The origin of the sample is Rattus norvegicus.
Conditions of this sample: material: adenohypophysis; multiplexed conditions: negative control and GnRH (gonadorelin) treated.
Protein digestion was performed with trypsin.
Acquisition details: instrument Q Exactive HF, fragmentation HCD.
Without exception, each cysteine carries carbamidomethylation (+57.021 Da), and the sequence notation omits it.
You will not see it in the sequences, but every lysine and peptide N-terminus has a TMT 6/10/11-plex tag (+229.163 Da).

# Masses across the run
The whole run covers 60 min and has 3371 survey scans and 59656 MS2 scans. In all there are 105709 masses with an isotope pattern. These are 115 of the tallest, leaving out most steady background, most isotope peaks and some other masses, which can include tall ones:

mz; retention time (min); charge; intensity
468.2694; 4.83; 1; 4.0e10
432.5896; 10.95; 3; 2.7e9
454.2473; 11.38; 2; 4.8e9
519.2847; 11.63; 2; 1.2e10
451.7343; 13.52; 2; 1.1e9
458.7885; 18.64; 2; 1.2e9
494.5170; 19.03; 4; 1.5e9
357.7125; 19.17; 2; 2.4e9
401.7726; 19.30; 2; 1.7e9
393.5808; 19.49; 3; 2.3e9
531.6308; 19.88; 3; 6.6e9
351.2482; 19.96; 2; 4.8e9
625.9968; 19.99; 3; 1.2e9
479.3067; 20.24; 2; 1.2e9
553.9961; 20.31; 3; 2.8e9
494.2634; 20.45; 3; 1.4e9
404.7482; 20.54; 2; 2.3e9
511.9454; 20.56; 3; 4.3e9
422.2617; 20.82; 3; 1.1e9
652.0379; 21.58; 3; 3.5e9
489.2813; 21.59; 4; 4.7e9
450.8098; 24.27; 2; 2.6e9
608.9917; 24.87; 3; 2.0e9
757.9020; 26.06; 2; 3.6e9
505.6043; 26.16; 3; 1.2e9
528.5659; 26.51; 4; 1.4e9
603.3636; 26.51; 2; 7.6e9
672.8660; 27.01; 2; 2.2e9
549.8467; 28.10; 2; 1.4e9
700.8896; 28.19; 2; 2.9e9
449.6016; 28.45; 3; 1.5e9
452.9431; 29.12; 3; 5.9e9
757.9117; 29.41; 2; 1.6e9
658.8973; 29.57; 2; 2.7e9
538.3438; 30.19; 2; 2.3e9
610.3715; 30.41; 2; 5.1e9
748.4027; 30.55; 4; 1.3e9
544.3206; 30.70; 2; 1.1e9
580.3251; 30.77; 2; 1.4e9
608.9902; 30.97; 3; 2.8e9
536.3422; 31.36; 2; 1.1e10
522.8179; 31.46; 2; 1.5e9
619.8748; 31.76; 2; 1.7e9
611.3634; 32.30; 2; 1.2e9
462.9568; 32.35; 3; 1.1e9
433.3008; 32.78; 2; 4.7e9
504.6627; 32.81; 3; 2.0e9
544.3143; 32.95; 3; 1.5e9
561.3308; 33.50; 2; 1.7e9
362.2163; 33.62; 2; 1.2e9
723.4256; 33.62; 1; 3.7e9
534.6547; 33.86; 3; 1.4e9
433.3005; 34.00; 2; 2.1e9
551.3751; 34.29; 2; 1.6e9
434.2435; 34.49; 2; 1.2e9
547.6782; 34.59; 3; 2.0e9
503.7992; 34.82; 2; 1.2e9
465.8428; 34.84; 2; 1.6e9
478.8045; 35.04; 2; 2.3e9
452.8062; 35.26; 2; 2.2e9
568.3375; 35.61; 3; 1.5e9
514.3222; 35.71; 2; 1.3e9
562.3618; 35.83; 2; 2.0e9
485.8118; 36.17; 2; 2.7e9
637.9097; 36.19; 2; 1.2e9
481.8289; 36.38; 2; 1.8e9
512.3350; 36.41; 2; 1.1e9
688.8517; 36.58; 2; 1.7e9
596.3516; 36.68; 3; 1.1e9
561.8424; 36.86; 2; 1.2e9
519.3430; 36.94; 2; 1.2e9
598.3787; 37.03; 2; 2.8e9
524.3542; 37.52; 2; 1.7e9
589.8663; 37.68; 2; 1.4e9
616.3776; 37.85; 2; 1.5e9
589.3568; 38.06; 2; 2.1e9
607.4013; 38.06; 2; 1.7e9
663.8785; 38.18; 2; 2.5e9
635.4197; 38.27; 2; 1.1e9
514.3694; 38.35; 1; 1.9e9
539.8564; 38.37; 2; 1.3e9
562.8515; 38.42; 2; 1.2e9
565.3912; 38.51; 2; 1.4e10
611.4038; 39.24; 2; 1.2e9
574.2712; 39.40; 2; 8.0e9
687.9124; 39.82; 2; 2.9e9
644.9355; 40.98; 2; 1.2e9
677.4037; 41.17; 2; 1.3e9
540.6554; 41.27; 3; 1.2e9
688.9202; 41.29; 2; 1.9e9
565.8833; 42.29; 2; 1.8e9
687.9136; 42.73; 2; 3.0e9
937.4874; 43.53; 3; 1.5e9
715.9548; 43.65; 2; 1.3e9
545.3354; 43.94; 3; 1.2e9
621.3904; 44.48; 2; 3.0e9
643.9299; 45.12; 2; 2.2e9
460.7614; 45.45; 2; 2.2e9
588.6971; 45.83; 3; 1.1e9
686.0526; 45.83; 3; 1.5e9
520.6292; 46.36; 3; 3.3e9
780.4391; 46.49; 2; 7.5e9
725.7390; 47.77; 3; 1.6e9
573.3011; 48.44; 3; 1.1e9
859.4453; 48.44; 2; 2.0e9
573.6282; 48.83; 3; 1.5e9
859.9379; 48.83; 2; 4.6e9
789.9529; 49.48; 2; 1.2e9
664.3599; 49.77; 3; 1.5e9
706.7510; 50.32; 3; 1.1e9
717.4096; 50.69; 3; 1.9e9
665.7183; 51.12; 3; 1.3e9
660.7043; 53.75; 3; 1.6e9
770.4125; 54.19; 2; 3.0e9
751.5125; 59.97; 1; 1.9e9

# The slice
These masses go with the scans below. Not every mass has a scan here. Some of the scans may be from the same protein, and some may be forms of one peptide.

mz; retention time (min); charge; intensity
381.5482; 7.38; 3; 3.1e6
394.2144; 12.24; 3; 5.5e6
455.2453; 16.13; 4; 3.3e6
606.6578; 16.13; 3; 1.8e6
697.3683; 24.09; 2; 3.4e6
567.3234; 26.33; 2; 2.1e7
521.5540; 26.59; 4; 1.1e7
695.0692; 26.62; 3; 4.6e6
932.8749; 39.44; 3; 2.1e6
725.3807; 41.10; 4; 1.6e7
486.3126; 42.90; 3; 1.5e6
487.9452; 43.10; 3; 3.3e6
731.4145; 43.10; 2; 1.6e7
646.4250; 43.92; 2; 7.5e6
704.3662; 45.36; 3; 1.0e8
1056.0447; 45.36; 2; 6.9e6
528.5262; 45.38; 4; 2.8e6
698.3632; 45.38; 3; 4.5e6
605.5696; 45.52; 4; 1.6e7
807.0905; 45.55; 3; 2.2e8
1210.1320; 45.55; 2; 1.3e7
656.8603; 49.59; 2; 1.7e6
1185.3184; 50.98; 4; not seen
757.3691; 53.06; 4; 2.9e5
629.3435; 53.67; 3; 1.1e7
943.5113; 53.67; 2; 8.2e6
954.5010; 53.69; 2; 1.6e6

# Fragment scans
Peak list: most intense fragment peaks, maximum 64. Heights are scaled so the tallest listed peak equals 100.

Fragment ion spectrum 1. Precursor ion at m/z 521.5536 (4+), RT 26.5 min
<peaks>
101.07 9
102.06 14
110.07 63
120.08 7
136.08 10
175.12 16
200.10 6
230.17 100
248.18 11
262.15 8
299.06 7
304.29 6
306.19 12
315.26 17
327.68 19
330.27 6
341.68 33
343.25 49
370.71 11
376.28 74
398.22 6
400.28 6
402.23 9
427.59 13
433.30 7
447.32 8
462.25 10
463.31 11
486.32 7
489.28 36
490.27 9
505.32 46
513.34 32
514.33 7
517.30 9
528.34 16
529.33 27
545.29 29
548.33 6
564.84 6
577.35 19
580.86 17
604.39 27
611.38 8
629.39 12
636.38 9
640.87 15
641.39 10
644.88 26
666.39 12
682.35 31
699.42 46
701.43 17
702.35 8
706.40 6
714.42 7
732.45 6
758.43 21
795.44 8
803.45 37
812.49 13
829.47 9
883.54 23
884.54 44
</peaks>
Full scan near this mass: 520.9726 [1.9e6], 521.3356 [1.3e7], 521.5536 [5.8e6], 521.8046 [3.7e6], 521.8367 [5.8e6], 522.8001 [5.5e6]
Peaks accounted for: 376.28 -> y(1); 463.31 -> y(2); 577.35 -> y(3); 706.40 -> y(4); 803.45 -> y(5); 402.23 -> y(5)(2+); 580.86 -> y(6)(2+); 644.88 -> y(7)(2+); 701.43 -> y(8)(2+); 545.29 -> b(2); 682.35 -> b(3); 341.68 -> b(3)(2+); 795.44 -> b(4); 398.22 -> b(4)(2+); 462.25 -> b(5)(2+); 640.87 -> b(6)(2+); 427.59 -> b(6)(3+); 636.38 -> y(7)-NH3(2+); 517.30 -> prec-NH3(4+); 101.07 -> Q immonium; 102.06 -> E immonium; 110.07 -> H immonium; 230.17 -> tag ion
Top candidate: WEHLQKPENSK
Conf.: 0.99
Source protein: Sortilin (Sort1, O54861)

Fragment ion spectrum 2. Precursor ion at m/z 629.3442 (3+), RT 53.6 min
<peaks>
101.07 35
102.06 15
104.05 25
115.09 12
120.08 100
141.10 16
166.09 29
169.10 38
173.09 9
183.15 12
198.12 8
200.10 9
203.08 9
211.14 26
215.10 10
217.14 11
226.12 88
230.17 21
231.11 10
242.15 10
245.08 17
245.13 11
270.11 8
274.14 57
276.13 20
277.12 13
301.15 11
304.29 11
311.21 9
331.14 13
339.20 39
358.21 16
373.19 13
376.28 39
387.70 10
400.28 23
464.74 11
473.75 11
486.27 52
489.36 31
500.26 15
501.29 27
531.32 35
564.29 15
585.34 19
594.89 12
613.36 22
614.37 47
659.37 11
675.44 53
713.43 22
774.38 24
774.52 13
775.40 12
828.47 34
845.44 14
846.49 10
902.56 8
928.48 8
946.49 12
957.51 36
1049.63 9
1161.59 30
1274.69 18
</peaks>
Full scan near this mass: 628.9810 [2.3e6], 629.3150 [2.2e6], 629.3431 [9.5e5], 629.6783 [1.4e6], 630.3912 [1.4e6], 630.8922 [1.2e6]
Peaks accounted for: 274.14 -> y(3); 501.29 -> b(3); 614.37 -> b(4); 713.43 -> b(5); 828.47 -> b(6); 957.51 -> b(7); 1161.59 -> b(9); 1274.69 -> b(10); 339.20 -> int(LPQ); 101.07 -> Q immonium; 102.06 -> E immonium; 120.08 -> F immonium; 230.17 -> tag ion
Top candidate: DGVLVDEFGLPQIPAS
Conf.: 0.99
Source protein: Charged multivesicular body protein 5 (Chmp5, Q4QQV8)

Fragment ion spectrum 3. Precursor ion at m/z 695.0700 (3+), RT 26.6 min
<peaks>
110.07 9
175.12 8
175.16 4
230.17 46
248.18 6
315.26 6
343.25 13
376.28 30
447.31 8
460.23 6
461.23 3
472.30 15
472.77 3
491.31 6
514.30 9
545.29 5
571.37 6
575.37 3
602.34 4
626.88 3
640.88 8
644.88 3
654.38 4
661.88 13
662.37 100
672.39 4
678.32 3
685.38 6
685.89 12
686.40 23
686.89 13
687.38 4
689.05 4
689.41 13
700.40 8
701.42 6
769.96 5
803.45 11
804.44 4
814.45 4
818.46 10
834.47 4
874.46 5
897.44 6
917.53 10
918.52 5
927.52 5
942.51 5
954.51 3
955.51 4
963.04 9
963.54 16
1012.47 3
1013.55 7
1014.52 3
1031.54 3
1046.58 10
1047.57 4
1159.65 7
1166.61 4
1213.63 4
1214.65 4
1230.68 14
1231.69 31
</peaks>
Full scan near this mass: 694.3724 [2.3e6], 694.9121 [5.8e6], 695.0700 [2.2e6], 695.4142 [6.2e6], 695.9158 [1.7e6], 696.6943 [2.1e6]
Same neutral mass as scan 1, at another charge and at about the same time. Recurring here: scan 1's b(2), b(6)(2+), y(1), y(5), y(7)(2+) and y(8)(2+).
Peaks accounted for: 376.28 -> y(1); 803.45 -> y(5); 644.88 -> y(7)(2+); 701.42 -> y(8)(2+); 769.96 -> y(9)(2+); 834.47 -> y(10)(2+); 545.29 -> b(2); 640.88 -> b(6)(2+); 689.41 -> b(7)(2+); 110.07 -> H immonium; 230.17 -> tag ion
Top candidate: WEHLQKPENSK
Conf.: 0.99
Source protein: Sortilin (Sort1, O54861)
Probable co-eluting peptide: LEVENQAK, charge 2, m/z 694.91; its peaks: 447.31 -> y(2); 571.37 -> b(3); 575.37 -> y(3); 814.45 -> b(5); 818.46 -> y(5); 917.53 -> y(6); 942.51 -> b(6); 1013.55 -> b(7)

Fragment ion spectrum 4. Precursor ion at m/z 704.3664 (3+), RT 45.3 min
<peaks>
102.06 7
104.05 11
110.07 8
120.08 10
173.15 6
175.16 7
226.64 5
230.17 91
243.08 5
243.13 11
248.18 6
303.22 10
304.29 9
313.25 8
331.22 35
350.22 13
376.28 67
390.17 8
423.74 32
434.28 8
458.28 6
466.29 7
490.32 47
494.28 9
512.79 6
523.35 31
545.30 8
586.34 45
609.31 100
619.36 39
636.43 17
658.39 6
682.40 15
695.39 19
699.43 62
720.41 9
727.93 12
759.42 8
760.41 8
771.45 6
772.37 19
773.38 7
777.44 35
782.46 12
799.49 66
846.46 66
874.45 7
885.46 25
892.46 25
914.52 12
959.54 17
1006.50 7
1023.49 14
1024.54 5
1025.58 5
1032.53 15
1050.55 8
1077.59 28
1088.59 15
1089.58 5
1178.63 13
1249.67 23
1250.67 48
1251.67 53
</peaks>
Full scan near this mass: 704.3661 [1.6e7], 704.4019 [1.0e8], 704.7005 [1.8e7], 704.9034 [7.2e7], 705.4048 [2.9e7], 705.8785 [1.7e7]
Peaks accounted for: 376.28 -> y(1); 490.32 -> y(2); 619.36 -> y(3); 720.41 -> y(4); 777.44 -> y(5); 892.46 -> y(6); 1023.49 -> y(7); 458.28 -> b(2); 586.34 -> b(3); 699.43 -> b(4); 846.46 -> b(5); 959.54 -> b(6); 1088.59 -> b(7); 759.42 -> y(5)-H2O; 760.41 -> y(5)-NH3; 874.45 -> y(6)-H2O; 682.40 -> b(4)-NH3; 782.46 -> b(5)-CH4SO; 390.17 -> int(M(ox)IE); 102.06 -> E immonium; 104.05 -> M immonium; 230.17 -> tag ion
Top candidate: IDQLM(ox)IEMDGTENK
Conf.: 0.99
Source protein: Alpha-enolase (Eno1, P04764)
Probable co-eluting peptide: TYDYLFK, charge 2, m/z 704.40; its peaks: 494.28 -> b(2); 523.35 -> y(2); 609.31 -> b(3); 636.43 -> y(3); 772.37 -> b(4); 799.49 -> y(4); 885.46 -> b(5); 914.52 -> y(5); 1032.53 -> b(6); 1077.59 -> y(6)

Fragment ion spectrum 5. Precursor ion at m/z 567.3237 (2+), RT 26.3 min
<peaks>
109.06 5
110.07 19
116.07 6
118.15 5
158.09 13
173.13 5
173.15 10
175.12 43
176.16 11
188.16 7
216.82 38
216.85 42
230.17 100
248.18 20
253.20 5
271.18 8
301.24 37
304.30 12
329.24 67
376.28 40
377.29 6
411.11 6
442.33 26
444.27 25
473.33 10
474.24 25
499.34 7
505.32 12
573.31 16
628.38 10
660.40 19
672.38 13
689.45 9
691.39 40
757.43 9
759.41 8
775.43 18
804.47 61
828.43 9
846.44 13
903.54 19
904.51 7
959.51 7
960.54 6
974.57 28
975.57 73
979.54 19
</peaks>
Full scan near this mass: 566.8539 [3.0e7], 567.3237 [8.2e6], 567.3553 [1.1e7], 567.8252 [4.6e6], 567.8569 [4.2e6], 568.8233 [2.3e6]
Peaks accounted for: 175.12 -> y(1); 660.40 -> y(6); 775.43 -> y(7); 474.24 -> b(2); 573.31 -> b(3); 672.38 -> b(4); 759.41 -> b(5); 846.44 -> b(6); 158.09 -> y(1)-NH3; 271.18 -> y(2)-NH3; 828.43 -> b(6)-H2O; 230.17 -> tag ion
Top candidate: EDVVSSIR
Conf.: 0.99
Source protein: RCG54790, isoform CRA_c (Tomm5, A6IJ86)

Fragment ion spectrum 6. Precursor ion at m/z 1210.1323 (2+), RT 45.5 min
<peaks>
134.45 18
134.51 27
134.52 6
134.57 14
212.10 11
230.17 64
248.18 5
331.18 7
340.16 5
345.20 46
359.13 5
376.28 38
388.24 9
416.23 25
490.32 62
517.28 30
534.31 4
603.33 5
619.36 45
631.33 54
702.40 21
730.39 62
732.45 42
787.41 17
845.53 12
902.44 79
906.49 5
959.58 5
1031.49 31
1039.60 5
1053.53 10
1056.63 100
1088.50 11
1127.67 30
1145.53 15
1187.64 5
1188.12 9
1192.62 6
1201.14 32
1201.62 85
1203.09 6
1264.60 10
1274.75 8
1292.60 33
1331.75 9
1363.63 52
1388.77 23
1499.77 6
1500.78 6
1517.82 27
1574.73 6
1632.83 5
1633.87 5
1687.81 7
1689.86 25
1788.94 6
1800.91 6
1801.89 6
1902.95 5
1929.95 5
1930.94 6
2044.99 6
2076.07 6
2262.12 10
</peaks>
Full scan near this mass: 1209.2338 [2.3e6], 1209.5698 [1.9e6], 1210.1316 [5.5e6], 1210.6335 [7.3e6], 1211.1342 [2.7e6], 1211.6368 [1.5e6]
Peaks accounted for: 376.28 -> y(1); 490.32 -> y(2); 619.36 -> y(3); 732.45 -> y(4); 845.53 -> y(5); 959.58 -> y(6); 1056.63 -> y(7); 1127.67 -> y(8); 1331.75 -> y(10); 1388.77 -> y(11); 1517.82 -> y(12); 1632.83 -> y(13); 1689.86 -> y(14); 1788.94 -> y(15); 345.20 -> b(1); 416.23 -> b(2); 517.28 -> b(3); 631.33 -> b(4); 730.39 -> b(5); 787.41 -> b(6); 902.44 -> b(7); 1031.49 -> b(8); 1088.50 -> b(9); 1145.53 -> b(10); 1292.60 -> b(11); 1363.63 -> b(12); 1574.73 -> b(14); 1687.81 -> b(15); 1800.91 -> b(16); 1929.95 -> b(17); 1039.60 -> y(7)-NH3; 1500.78 -> y(12)-NH3; 388.24 -> a(2); 603.33 -> a(4); 702.40 -> a(5); 1264.60 -> a(11); 1201.62 -> prec-NH3(2+); 212.10 -> int(PN); 230.17 -> tag ion; 1930.94 -> b(17) M+1
Top candidate: DATNVGDEGGFAPNILENK
Conf.: 0.99
Source protein: Alpha-enolase (Eno1, P04764)

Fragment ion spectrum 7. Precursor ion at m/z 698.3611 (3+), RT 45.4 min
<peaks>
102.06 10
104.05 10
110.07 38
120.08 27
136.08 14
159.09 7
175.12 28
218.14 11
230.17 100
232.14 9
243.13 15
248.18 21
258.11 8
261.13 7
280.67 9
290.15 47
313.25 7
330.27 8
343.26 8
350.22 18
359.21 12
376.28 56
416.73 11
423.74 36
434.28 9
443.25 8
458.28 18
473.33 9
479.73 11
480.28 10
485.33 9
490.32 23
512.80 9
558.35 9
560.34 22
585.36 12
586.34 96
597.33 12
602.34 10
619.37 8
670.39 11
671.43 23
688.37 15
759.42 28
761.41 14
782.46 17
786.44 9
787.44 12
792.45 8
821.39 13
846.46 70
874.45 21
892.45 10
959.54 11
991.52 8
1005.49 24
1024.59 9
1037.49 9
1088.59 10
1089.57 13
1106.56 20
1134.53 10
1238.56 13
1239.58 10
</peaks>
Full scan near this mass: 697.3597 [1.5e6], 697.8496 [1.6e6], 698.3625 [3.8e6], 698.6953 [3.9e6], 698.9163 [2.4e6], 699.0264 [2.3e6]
Against scan 4, this peptide measures about 18.02 Da lighter. Shared peaks include scan 4's b(2), b(3), b(5), b(6), b(7), y(1), y(2) and y(3). Moved by the same mass: scan 4's y(5) to 759.42, y(6) to 874.45, y(7) to 1005.49.
Peaks accounted for: 376.28 -> y(1); 490.32 -> y(2); 619.37 -> y(3); 759.42 -> y(5); 874.45 -> y(6); 1005.49 -> y(7); 1134.53 -> y(8); 343.26 -> b(1); 458.28 -> b(2); 586.34 -> b(3); 846.46 -> b(5); 959.54 -> b(6); 1088.59 -> b(7); 602.34 -> y(3)-NH3; 782.46 -> b(5)-CH4SO; 1024.59 -> b(7)-CH4SO; 558.35 -> a(3); 102.06 -> E immonium; 104.05 -> M immonium; 230.17 -> tag ion
Top candidate: IDQLM(ox)IEMDGT(-h2o)ENK
Conf.: 0.85
Source protein: Alpha-enolase (Eno1, P04764)

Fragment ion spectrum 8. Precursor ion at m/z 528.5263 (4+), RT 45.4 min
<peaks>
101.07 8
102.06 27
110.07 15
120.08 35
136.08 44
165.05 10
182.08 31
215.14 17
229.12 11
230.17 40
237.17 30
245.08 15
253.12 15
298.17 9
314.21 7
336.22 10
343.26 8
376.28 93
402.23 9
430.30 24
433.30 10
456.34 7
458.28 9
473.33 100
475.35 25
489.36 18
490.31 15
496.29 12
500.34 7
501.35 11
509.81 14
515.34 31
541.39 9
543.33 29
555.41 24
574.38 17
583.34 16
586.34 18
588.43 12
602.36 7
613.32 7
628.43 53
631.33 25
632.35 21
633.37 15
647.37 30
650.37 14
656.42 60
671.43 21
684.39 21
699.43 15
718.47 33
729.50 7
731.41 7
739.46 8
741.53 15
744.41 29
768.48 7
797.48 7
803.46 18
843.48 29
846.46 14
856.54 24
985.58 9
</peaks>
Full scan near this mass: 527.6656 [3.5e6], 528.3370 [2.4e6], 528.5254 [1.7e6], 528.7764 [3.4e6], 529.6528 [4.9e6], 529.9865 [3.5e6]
The same neutral mass as scan 4, at another charge and at about the same time. The peaks in common include that scan's b(2), b(3), b(4), b(5) and y(1).
Peaks accounted for: 376.28 -> y(1); 343.26 -> b(1); 458.28 -> b(2); 586.34 -> b(3); 699.43 -> b(4); 846.46 -> b(5); 101.07 -> Q immonium; 102.06 -> E immonium; 230.17 -> tag ion
Top candidate: IDQLM(ox)IEMDGTENK
Conf.: 0.90
Source protein: Alpha-enolase (Eno1, P04764)
Probable co-eluting peptide: LIVYPPPPTK, charge 3, m/z 528.34; its peaks: 456.34 -> b(2); 555.41 -> b(3); 574.38 -> y(3); 671.43 -> y(4); 718.47 -> b(4); 768.48 -> y(5)

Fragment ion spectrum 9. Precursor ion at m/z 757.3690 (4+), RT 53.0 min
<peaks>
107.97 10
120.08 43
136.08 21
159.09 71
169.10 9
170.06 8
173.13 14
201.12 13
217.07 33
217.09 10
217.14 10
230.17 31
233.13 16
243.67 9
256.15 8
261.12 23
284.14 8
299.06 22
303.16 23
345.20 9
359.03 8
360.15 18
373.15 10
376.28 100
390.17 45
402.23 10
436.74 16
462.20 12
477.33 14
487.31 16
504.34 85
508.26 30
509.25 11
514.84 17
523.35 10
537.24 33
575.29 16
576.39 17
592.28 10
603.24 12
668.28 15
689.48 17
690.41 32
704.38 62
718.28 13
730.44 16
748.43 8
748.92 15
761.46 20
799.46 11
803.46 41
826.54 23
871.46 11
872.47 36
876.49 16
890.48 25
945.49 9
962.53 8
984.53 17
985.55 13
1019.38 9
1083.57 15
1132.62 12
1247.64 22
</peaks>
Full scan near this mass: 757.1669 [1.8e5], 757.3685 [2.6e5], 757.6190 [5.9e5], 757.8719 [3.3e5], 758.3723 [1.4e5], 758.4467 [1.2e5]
Peaks accounted for: 376.28 -> y(1); 504.34 -> y(2); 690.41 -> y(3); 761.46 -> y(4); 876.49 -> y(5); 345.20 -> b(1); 508.26 -> b(2); 704.38 -> b(4); 803.46 -> b(5); 890.48 -> b(6); 1132.62 -> b(8); 1247.64 -> b(9); 487.31 -> y(2)-NH3; 872.47 -> b(6)-H2O; 985.55 -> b(7)-H2O; 173.13 -> int(SI-CO); 201.12 -> int(SI); 233.13 -> int(YP-CO); 261.12 -> int(YP); 360.15 -> int(DPF); 373.15 -> int(WDA); 603.24 -> int(PFDQD); 120.08 -> F immonium; 136.08 -> Y immonium; 159.09 -> W immonium; 230.17 -> tag ion
Top candidate: DYPVVSIEDPFDQDDWDAWQK
Conf.: 0.99
Source protein: Alpha-enolase (Eno1, P04764)

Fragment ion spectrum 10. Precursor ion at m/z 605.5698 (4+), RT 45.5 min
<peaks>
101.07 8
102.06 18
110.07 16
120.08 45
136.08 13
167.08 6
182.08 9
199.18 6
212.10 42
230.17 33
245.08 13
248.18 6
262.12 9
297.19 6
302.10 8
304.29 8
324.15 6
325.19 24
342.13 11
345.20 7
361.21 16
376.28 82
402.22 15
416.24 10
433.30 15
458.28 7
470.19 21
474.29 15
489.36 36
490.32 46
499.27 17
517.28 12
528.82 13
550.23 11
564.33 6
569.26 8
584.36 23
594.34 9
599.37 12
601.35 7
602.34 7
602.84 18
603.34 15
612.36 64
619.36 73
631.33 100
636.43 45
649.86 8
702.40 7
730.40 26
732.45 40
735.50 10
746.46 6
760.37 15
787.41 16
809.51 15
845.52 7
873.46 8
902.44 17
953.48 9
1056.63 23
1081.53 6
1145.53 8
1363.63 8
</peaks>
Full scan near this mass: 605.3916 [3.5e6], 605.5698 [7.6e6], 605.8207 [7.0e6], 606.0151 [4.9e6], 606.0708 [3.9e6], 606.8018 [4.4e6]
Same neutral mass as scan 6, at another charge and at about the same time. The peaks in common include that scan's b(7), b(10), b(12), y(1), y(2), y(3), y(4) and y(7).
Peaks accounted for: 376.28 -> y(1); 490.32 -> y(2); 619.36 -> y(3); 732.45 -> y(4); 1056.63 -> y(7); 528.82 -> y(7)(2+); 564.33 -> y(8)(2+); 345.20 -> b(1); 416.24 -> b(2); 517.28 -> b(3); 631.33 -> b(4); 730.40 -> b(5); 787.41 -> b(6); 902.44 -> b(7); 1145.53 -> b(10); 1363.63 -> b(12); 601.35 -> y(3)-H2O; 602.34 -> y(3)-NH3; 499.27 -> b(3)-H2O; 702.40 -> a(5); 212.10 -> int(PN); 245.08 -> int(DE); 262.12 -> int(GGF); 302.10 -> int(GDE); 325.19 -> int(PNI); 102.06 -> E immonium; 120.08 -> F immonium; 230.17 -> tag ion
Top candidate: DATNVGDEGGFAPNILENK
Conf.: 0.99
Source protein: Alpha-enolase (Eno1, P04764)

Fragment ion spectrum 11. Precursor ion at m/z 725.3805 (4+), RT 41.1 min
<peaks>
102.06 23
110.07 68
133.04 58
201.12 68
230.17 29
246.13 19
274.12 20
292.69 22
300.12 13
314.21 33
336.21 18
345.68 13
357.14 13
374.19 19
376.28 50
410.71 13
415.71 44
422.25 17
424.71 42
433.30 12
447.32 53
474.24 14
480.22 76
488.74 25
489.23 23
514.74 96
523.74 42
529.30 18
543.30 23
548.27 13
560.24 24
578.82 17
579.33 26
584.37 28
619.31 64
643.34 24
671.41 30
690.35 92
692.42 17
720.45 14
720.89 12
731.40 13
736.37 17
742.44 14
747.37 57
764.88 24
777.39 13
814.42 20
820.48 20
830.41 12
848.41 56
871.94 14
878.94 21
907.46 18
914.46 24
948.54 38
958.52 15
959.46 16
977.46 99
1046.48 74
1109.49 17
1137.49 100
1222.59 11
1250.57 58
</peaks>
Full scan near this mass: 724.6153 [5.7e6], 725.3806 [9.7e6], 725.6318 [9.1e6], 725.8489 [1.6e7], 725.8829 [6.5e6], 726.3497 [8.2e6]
Peaks accounted for: 376.28 -> y(1); 447.32 -> y(2); 584.37 -> y(3); 292.69 -> y(3)(2+); 671.41 -> y(4); 336.21 -> y(4)(2+); 742.44 -> y(5); 422.25 -> y(6)(2+); 958.52 -> y(7); 871.94 -> y(15)(2+); 907.46 -> y(16)(2+); 579.33 -> b(3); 692.42 -> b(4); 820.48 -> b(5); 948.54 -> b(6); 543.30 -> b(7)(2+); 578.82 -> b(8)(2+); 643.34 -> b(9)(2+); 736.37 -> b(11)(2+); 764.88 -> b(12)(2+); 814.42 -> b(13)(2+); 878.94 -> b(14)(2+); 914.46 -> b(15)(2+); 720.89 -> prec-H2O(4+); 102.06 -> E immonium; 110.07 -> H immonium; 230.17 -> tag ion
Top candidate: YSVLQQHAEADGVEALDTASHAK
Conf.: 0.99
Source protein: Sortilin (Sort1, O54861)

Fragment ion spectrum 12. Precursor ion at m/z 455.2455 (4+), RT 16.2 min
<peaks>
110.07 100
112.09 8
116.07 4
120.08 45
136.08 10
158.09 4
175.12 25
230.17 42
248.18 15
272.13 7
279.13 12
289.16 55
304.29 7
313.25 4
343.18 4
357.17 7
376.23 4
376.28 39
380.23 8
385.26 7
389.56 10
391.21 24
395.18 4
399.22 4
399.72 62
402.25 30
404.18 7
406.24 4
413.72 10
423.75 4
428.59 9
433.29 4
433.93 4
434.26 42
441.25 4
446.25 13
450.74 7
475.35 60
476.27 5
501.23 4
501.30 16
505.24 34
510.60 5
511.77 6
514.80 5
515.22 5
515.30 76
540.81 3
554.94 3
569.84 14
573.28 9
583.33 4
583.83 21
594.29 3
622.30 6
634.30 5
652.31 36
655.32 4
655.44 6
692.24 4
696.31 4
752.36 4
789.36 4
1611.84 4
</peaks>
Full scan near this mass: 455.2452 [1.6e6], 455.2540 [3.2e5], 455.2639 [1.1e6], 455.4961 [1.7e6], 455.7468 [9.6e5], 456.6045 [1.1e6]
Peaks accounted for: 175.12 -> y(1); 289.16 -> y(2); 404.18 -> y(3); 505.24 -> y(4); 652.31 -> y(5); 789.36 -> y(6); 395.18 -> y(6)(2+); 446.25 -> b(2); 402.25 -> b(3)(2+); 515.30 -> b(5)(2+); 583.83 -> b(6)(2+); 389.56 -> b(6)(3+); 510.60 -> b(9)(3+); 158.09 -> y(1)-NH3; 272.13 -> y(2)-NH3; 634.30 -> y(5)-H2O; 450.74 -> prec-H2O(4+); 110.07 -> H immonium; 112.09 -> R-NH3 immonium; 120.08 -> F immonium; 230.17 -> tag ion
Top candidate: TDKPEHFTDNR
Conf.: 0.99
Source protein: Tyrosine-protein phosphatase non-receptor type substrate 1 (Sirpa, P97710)

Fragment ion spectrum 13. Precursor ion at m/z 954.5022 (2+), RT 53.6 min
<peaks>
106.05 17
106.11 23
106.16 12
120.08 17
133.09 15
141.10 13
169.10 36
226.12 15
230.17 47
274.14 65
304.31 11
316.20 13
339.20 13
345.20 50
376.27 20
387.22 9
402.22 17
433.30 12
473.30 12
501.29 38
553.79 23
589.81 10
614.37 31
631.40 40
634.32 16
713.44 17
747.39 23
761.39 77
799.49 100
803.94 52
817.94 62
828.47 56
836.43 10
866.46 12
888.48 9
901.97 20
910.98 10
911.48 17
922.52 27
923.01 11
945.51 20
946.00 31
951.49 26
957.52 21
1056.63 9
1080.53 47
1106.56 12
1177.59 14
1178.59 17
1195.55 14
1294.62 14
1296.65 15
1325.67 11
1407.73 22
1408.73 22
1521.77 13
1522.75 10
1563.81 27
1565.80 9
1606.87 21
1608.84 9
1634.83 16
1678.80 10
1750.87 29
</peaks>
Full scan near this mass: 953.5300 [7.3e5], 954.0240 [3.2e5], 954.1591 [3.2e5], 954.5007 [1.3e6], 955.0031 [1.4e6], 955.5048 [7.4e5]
Peaks accounted for: -
Top candidate: unknown

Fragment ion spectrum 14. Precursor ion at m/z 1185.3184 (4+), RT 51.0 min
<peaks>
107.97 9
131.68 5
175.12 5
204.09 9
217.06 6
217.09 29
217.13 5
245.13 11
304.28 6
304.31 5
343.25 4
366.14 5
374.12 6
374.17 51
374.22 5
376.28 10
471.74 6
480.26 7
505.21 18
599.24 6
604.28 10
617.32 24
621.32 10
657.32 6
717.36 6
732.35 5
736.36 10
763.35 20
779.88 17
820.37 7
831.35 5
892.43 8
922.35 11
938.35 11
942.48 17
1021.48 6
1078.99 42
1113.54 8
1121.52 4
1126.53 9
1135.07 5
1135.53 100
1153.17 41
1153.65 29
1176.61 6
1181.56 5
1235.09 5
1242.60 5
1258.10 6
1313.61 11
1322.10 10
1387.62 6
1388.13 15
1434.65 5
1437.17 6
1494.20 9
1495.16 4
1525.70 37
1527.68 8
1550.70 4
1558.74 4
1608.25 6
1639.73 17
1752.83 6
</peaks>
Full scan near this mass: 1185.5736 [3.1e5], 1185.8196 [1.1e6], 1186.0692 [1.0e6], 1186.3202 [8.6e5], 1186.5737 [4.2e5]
Peaks accounted for: 175.12 -> y(1); 480.26 -> y(4); 617.32 -> y(5); 732.35 -> y(6); 942.48 -> y(8); 471.74 -> y(8)(2+); 1113.54 -> y(10); 1242.60 -> y(11); 1313.61 -> y(12); 657.32 -> y(12)(2+); 1525.70 -> y(14); 763.35 -> y(14)(2+); 1639.73 -> y(15); 820.37 -> y(15)(2+); 1752.83 -> y(16); 1235.09 -> y(22)(2+); 621.32 -> b(6)(2+); 736.36 -> b(8)(2+); 1558.74 -> b(9); 779.88 -> b(9)(2+); 892.43 -> b(11)(2+); 1021.48 -> b(13)(2+); 1078.99 -> b(14)(2+); 1135.53 -> b(15)(2+); 1322.10 -> b(18)(2+); 1387.62 -> b(19)(2+); 1437.17 -> b(20)(2+); 1126.53 -> b(15)-H2O(2+); 217.13 -> int(PF-CO); 245.13 -> int(PF); 374.12 -> int(EED); 374.17 -> int(PFE); 505.21 -> int(PFEM); 599.24 -> int(PQEED); 604.28 -> int(PFEMV); 717.36 -> int(PFEMVL); 1388.13 -> b(19)(2+) M+1
Top candidate: YTCKDDTESPQEEDIPFEMVLLNPDAEGNPLDHFSAR
Conf.: 0.99
Source protein: G protein-coupled receptor 180 (Gpr180, A0ABK0L9Z7)

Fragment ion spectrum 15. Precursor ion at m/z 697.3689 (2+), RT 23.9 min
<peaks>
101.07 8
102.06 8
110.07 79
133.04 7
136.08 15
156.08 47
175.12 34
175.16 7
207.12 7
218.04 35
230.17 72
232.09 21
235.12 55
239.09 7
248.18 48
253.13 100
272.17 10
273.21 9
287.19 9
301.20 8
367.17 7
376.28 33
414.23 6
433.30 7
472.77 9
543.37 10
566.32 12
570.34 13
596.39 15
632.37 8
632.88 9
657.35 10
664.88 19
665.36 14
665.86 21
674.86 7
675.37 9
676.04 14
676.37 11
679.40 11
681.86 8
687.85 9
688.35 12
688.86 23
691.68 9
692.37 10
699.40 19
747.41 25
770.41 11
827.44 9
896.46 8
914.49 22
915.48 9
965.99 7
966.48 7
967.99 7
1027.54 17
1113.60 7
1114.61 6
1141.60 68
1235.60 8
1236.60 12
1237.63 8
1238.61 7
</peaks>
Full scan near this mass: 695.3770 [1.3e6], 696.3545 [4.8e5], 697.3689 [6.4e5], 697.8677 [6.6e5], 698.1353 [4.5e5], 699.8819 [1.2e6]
Peaks accounted for: 156.08 -> y(1); 253.13 -> y(2); 367.17 -> y(3); 287.19 -> b(1); 570.34 -> b(4); 699.40 -> b(5); 770.41 -> b(6); 827.44 -> b(7); 914.49 -> b(8); 1027.54 -> b(9); 1141.60 -> b(10); 235.12 -> y(2)-H2O; 896.46 -> b(8)-H2O; 688.35 -> prec-H2O(2+); 688.86 -> prec-NH3(2+); 102.06 -> E immonium; 110.07 -> H immonium; 230.17 -> tag ion
Top candidate: GPSVEAGSLNPH
Conf.: 0.99
Source protein: Extracellular sulfatase (Sulf2, A0A8I6A3G4)

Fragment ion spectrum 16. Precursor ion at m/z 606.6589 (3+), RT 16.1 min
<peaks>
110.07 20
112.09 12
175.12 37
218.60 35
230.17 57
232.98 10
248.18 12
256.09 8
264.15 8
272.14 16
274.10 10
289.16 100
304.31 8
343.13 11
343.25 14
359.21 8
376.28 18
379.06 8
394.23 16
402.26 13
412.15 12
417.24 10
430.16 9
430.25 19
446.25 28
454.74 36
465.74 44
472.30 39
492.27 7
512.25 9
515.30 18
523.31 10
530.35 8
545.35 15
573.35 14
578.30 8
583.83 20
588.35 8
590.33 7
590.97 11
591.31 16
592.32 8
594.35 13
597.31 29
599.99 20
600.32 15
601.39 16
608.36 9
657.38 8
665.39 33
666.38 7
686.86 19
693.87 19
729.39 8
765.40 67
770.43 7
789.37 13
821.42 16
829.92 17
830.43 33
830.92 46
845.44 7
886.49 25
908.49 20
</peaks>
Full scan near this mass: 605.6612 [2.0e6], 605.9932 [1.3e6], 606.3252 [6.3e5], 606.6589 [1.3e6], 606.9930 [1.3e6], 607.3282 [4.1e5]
Same neutral mass as scan 12, in a different charge state and at about the same time. The peaks in common include scan 12's b(2), b(3)(2+), b(5)(2+), b(6)(2+), y(1), y(2) and y(6).
Peaks accounted for: 175.12 -> y(1); 289.16 -> y(2); 789.37 -> y(6); 686.86 -> y(9)(2+); 446.25 -> b(2); 402.26 -> b(3)(2+); 515.30 -> b(5)(2+); 583.83 -> b(6)(2+); 657.38 -> b(7)(2+); 765.40 -> b(9)(2+); 272.14 -> y(2)-NH3; 110.07 -> H immonium; 112.09 -> R-NH3 immonium; 230.17 -> tag ion
Top candidate: TDKPEHFTDNR
Conf.: 0.99
Source protein: Tyrosine-protein phosphatase non-receptor type substrate 1 (Sirpa, P97710)

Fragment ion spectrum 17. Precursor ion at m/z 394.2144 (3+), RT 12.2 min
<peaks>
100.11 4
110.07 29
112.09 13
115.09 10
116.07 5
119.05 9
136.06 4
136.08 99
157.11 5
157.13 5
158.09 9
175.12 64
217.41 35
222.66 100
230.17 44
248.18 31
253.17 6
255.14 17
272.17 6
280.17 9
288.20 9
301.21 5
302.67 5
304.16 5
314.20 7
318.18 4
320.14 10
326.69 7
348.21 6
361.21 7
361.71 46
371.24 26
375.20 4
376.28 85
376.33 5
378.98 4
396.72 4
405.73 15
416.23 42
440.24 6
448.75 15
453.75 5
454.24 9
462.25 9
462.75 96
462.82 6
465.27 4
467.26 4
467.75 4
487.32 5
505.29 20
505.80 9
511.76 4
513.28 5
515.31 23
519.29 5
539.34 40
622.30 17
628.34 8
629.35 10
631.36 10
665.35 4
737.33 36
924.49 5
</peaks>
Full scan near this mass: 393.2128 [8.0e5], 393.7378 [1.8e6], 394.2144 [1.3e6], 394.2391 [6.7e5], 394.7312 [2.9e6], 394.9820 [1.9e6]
Peaks accounted for: 175.12 -> y(1); 222.66 -> y(3)(2+); 280.17 -> y(4)(2+); 622.30 -> b(3); 737.33 -> b(4); 157.11 -> y(1)-H2O; 158.09 -> y(1)-NH3; 314.20 -> y(2)-NH3; 112.09 -> R-NH3 immonium; 136.08 -> Y immonium; 230.17 -> tag ion
Top candidate: YNDDIRR
Conf.: 0.75
Source protein: Mitochondrial fission 1 protein (Fis1, P84817), if the peptide is right

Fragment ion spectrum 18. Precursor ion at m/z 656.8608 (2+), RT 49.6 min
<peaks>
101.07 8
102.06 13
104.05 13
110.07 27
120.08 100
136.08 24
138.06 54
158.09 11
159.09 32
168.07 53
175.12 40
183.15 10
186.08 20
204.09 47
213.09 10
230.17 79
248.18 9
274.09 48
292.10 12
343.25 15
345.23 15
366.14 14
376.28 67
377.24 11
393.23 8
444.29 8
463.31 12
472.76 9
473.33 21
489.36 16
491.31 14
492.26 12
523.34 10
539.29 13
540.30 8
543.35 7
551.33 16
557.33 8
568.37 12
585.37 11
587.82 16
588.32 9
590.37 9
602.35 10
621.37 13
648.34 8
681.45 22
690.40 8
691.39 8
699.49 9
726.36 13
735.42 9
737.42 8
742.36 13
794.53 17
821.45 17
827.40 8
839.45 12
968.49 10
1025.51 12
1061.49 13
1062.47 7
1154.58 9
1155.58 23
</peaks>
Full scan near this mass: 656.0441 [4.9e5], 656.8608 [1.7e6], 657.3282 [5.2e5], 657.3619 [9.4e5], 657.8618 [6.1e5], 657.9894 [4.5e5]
Peaks accounted for: 175.12 -> y(1); 345.23 -> y(3); 821.45 -> y(7); 377.24 -> b(1); 492.26 -> b(2); 726.36 -> b(4); 839.45 -> b(5); 968.49 -> b(6); 1025.51 -> b(7); 158.09 -> y(1)-NH3; 648.34 -> prec-NH3(2+); 102.06 -> E immonium; 120.08 -> F immonium; 230.17 -> tag ion
Top candidate: FN(deam)SFLEGLR
Conf.: 0.99
Source protein: X-ray repair cross complementing 5 (Xrcc5, A0ABK0LB79)

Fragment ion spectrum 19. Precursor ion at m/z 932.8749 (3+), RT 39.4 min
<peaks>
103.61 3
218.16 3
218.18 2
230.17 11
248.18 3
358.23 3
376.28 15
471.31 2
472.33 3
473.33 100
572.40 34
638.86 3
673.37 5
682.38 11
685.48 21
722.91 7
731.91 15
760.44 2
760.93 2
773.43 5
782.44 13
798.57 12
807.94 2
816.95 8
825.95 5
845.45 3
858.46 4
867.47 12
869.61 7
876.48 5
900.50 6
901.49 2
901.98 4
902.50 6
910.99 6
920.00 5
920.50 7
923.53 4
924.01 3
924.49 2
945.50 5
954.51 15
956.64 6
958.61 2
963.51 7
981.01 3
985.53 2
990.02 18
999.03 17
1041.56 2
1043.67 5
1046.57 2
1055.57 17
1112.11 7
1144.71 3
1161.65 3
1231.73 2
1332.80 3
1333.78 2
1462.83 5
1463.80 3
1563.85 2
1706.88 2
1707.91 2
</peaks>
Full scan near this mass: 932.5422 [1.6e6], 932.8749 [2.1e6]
Peaks accounted for: 376.28 -> y(1); 473.33 -> y(2); 572.40 -> y(3); 685.48 -> y(4); 798.57 -> y(5); 869.61 -> y(6); 956.64 -> y(7); 1043.67 -> y(8); 1144.71 -> y(9); 1231.73 -> y(10); 1332.80 -> y(11); 958.61 -> b(4); 638.86 -> b(8)(2+); 682.38 -> b(9)(2+); 1462.83 -> b(10); 731.91 -> b(10)(2+); 1563.85 -> b(11); 782.44 -> b(11)(2+); 825.95 -> b(12)(2+); 876.48 -> b(13)(2+); 920.00 -> b(14)(2+); 963.51 -> b(15)(2+); 999.03 -> b(16)(2+); 1055.57 -> b(17)(2+); 1112.11 -> b(18)(2+); 1161.65 -> b(19)(2+); 673.37 -> b(9)-H2O(2+); 722.91 -> b(10)-H2O(2+); 773.43 -> b(11)-H2O(2+); 816.95 -> b(12)-H2O(2+); 867.47 -> b(13)-H2O(2+); 910.99 -> b(14)-H2O(2+); 954.51 -> b(15)-H2O(2+); 990.02 -> b(16)-H2O(2+); 1046.57 -> b(17)-H2O(2+); 230.17 -> tag ion; 920.50 -> b(14)(2+) M+1
Top candidate: KLEESGSSSVTSTSSALIVPK as its M+2 isotope
Conf.: 0.99
Source protein: Transcriptional regulator ATRX (Atrx, A0A8I6GFB1)

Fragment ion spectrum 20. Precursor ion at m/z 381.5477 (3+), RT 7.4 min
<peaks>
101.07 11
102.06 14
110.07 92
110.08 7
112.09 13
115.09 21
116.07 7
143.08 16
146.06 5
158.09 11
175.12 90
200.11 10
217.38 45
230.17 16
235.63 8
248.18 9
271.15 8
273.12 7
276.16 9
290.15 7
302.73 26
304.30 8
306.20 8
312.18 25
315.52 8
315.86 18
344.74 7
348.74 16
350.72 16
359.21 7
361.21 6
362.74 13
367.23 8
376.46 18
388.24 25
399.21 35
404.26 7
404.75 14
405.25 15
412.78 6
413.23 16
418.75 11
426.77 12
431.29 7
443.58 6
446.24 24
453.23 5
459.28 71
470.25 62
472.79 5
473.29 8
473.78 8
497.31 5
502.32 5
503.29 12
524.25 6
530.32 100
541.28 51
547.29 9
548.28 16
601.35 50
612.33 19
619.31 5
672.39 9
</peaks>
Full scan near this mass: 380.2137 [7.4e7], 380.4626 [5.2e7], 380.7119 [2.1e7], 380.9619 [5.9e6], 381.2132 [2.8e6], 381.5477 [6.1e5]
Peaks accounted for: 175.12 -> y(1); 312.18 -> y(2); 399.21 -> y(3); 200.11 -> y(3)(2+); 470.25 -> y(4); 235.63 -> y(4)(2+); 541.28 -> y(5); 271.15 -> y(5)(2+); 612.33 -> y(6); 388.24 -> b(2); 459.28 -> b(3); 530.32 -> b(4); 601.35 -> b(5); 672.39 -> b(6); 158.09 -> y(1)-NH3; 431.29 -> a(3); 502.32 -> a(4); 115.09 -> int(AA-CO); 143.08 -> int(AA); 110.07 -> H immonium; 112.09 -> R-NH3 immonium; 230.17 -> tag ion
Top candidate: SAAAAAASHR as its M+1 isotope
Conf.: 0.99
Source protein: Probable phospholipid-transporting ATPase IIB (Atp9b, D4ABB8)

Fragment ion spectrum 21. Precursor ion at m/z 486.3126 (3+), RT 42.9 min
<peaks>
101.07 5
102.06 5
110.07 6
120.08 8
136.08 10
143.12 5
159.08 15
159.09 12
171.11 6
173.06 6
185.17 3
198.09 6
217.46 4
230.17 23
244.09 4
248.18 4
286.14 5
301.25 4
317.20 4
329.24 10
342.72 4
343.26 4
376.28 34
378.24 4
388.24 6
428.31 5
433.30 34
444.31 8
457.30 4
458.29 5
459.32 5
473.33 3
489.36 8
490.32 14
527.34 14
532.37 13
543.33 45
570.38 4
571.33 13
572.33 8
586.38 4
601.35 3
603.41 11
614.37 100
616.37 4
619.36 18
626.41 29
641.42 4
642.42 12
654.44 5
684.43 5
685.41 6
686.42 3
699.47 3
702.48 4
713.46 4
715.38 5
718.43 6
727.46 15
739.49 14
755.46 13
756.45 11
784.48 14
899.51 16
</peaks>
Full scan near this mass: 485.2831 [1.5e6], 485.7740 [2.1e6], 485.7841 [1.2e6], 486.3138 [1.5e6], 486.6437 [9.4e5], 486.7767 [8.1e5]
Peaks accounted for: 376.28 -> y(1); 433.30 -> y(2); 532.37 -> y(3); 603.41 -> y(4); 702.48 -> y(5); 343.26 -> b(1); 457.30 -> b(2); 684.43 -> b(4); 755.46 -> b(5); 586.38 -> y(4)-NH3; 230.17 -> tag ion
Top candidate: INNIAVAVGK
Conf.: 0.99
Source protein: G protein-coupled receptor 180 (Gpr180, A0ABK0L9Z7)

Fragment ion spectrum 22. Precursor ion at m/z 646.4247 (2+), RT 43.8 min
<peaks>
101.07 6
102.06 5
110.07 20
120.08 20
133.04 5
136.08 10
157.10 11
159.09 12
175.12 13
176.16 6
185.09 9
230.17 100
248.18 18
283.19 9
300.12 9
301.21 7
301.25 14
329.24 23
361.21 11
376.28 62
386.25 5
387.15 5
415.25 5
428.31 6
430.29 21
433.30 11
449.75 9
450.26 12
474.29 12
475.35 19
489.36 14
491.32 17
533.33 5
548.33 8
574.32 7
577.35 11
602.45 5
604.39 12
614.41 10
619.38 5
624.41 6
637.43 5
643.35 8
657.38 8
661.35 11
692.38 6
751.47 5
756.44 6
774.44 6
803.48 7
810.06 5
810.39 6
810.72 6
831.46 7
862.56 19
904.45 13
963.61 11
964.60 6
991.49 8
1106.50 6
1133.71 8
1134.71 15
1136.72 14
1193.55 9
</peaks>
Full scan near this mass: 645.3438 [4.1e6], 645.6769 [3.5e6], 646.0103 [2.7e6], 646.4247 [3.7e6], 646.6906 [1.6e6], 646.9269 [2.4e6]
Peaks accounted for: 376.28 -> y(1); 489.36 -> y(2); 602.45 -> y(3); 862.56 -> y(5); 963.61 -> y(6); 329.24 -> b(1); 430.29 -> b(2); 803.48 -> b(5); 301.25 -> a(1); 637.43 -> prec-H2O(2+); 136.08 -> Y immonium; 230.17 -> tag ion
Top candidate: VTPYILK
Conf.: 0.95
Source protein: RCG54790, isoform CRA_c (Tomm5, A6IJ86)
Probable co-eluting peptide: ACISIGNQNFEVK, charge 3, m/z 646.69; its peaks: 475.35 -> y(2); 574.32 -> b(3); 604.39 -> y(3); 774.44 -> b(5); 831.46 -> b(6)

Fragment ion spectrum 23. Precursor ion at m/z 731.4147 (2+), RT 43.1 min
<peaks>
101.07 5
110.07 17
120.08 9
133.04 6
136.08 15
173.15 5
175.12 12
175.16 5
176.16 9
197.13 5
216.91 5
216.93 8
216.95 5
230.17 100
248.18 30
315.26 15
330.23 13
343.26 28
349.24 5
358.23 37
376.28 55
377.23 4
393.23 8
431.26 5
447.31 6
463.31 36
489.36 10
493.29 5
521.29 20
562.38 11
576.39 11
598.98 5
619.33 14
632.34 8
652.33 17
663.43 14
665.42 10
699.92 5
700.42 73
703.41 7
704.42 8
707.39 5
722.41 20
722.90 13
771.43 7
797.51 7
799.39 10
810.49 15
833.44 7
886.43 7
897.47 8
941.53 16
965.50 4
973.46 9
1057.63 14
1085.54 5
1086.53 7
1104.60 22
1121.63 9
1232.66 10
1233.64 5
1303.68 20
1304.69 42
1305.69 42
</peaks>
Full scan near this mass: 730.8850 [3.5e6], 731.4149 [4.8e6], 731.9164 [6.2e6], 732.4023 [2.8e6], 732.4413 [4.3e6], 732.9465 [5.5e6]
Peaks accounted for: 376.28 -> y(1); 489.36 -> y(2); 576.39 -> y(3); 663.43 -> y(4); 810.49 -> y(5); 941.53 -> y(6); 1104.60 -> y(7); 358.23 -> b(1); 521.29 -> b(2); 652.33 -> b(3); 799.39 -> b(4); 886.43 -> b(5); 973.46 -> b(6); 330.23 -> a(1); 493.29 -> a(2); 722.41 -> prec-H2O(2+); 722.90 -> prec-NH3(2+); 101.07 -> Q immonium; 120.08 -> F immonium; 136.08 -> Y immonium; 230.17 -> tag ion
Top candidate: QYMFSSLK
Conf.: 0.99
Source protein: X-ray repair cross complementing 5 (Xrcc5, A0ABK0LB79)

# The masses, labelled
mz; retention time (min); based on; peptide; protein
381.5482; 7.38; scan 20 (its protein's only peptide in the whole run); SAAAAAASHR as its M+1 isotope; Atp9b (rests on one peptide)
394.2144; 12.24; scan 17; YNDDIRR (uncertain); Fis1, if the peptide is right
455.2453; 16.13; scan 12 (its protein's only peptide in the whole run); TDKPEHFTDNR; Sirpa (rests on one peptide)
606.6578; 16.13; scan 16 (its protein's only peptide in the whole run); TDKPEHFTDNR; Sirpa (rests on one peptide)
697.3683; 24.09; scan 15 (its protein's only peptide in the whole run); GPSVEAGSLNPH; Sulf2 (rests on one peptide)
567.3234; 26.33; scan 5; EDVVSSIR; Tomm5
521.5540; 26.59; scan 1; WEHLQKPENSK; Sort1
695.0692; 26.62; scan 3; WEHLQKPENSK; Sort1
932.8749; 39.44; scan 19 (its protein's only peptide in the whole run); KLEESGSSSVTSTSSALIVPK as its M+2 isotope; Atrx (rests on one peptide)
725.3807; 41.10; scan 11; YSVLQQHAEADGVEALDTASHAK; Sort1
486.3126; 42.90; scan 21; INNIAVAVGK; Gpr180
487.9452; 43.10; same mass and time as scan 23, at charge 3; QYMFSSLK; Xrcc5
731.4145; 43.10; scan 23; QYMFSSLK; Xrcc5
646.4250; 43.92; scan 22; VTPYILK; Tomm5
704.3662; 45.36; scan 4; IDQLM(ox)IEMDGTENK; Eno1
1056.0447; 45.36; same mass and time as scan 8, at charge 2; IDQLM(ox)IEMDGTENK; Eno1
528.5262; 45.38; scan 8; IDQLM(ox)IEMDGTENK; Eno1
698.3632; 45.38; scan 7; IDQLM(ox)IEMDGT(-h2o)ENK; Eno1
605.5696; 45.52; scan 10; DATNVGDEGGFAPNILENK; Eno1
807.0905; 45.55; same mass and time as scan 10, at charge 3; DATNVGDEGGFAPNILENK; Eno1
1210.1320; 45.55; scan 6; DATNVGDEGGFAPNILENK; Eno1
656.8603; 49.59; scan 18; FN(deam)SFLEGLR; Xrcc5
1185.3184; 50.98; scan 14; YTCKDDTESPQEEDIPFEMVLLNPDAEGNPLDHFSAR; Gpr180
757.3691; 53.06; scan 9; DYPVVSIEDPFDQDDWDAWQK; Eno1
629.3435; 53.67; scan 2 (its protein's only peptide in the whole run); DGVLVDEFGLPQIPAS; Chmp5 (rests on one peptide)
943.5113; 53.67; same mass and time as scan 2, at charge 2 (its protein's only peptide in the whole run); DGVLVDEFGLPQIPAS; Chmp5 (rests on one peptide)
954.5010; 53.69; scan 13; unassigned; -

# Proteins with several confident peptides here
- Scans 1, 3 and 11: 2 peptides of Sortilin (Sort1, O54861). These scans cover residues 435-445 and 790-812 of its 825 residues.
- Scans 4, 6, 7, 8, 9 and 10: 3 peptides of Alpha-enolase (Eno1, P04764). These scans cover residues 90-103, 203-221 and 286-306 of its 434 residues.
- Scans 5 and 22: 2 peptides of RCG54790, isoform CRA_c (Tomm5, A6IJ86). These scans cover residues 22-29 and 40-46 of its 51 residues.
- Scans 14 and 21: 2 peptides of G protein-coupled receptor 180 (Gpr180, A0ABK0L9Z7). These scans cover residues 99-108 and 171-207 of its 481 residues.
- Scans 18 and 23: 2 peptides of X-ray repair cross complementing 5 (Xrcc5, A0ABK0LB79). These scans cover residues 576-583 and 800-808 of its 876 residues.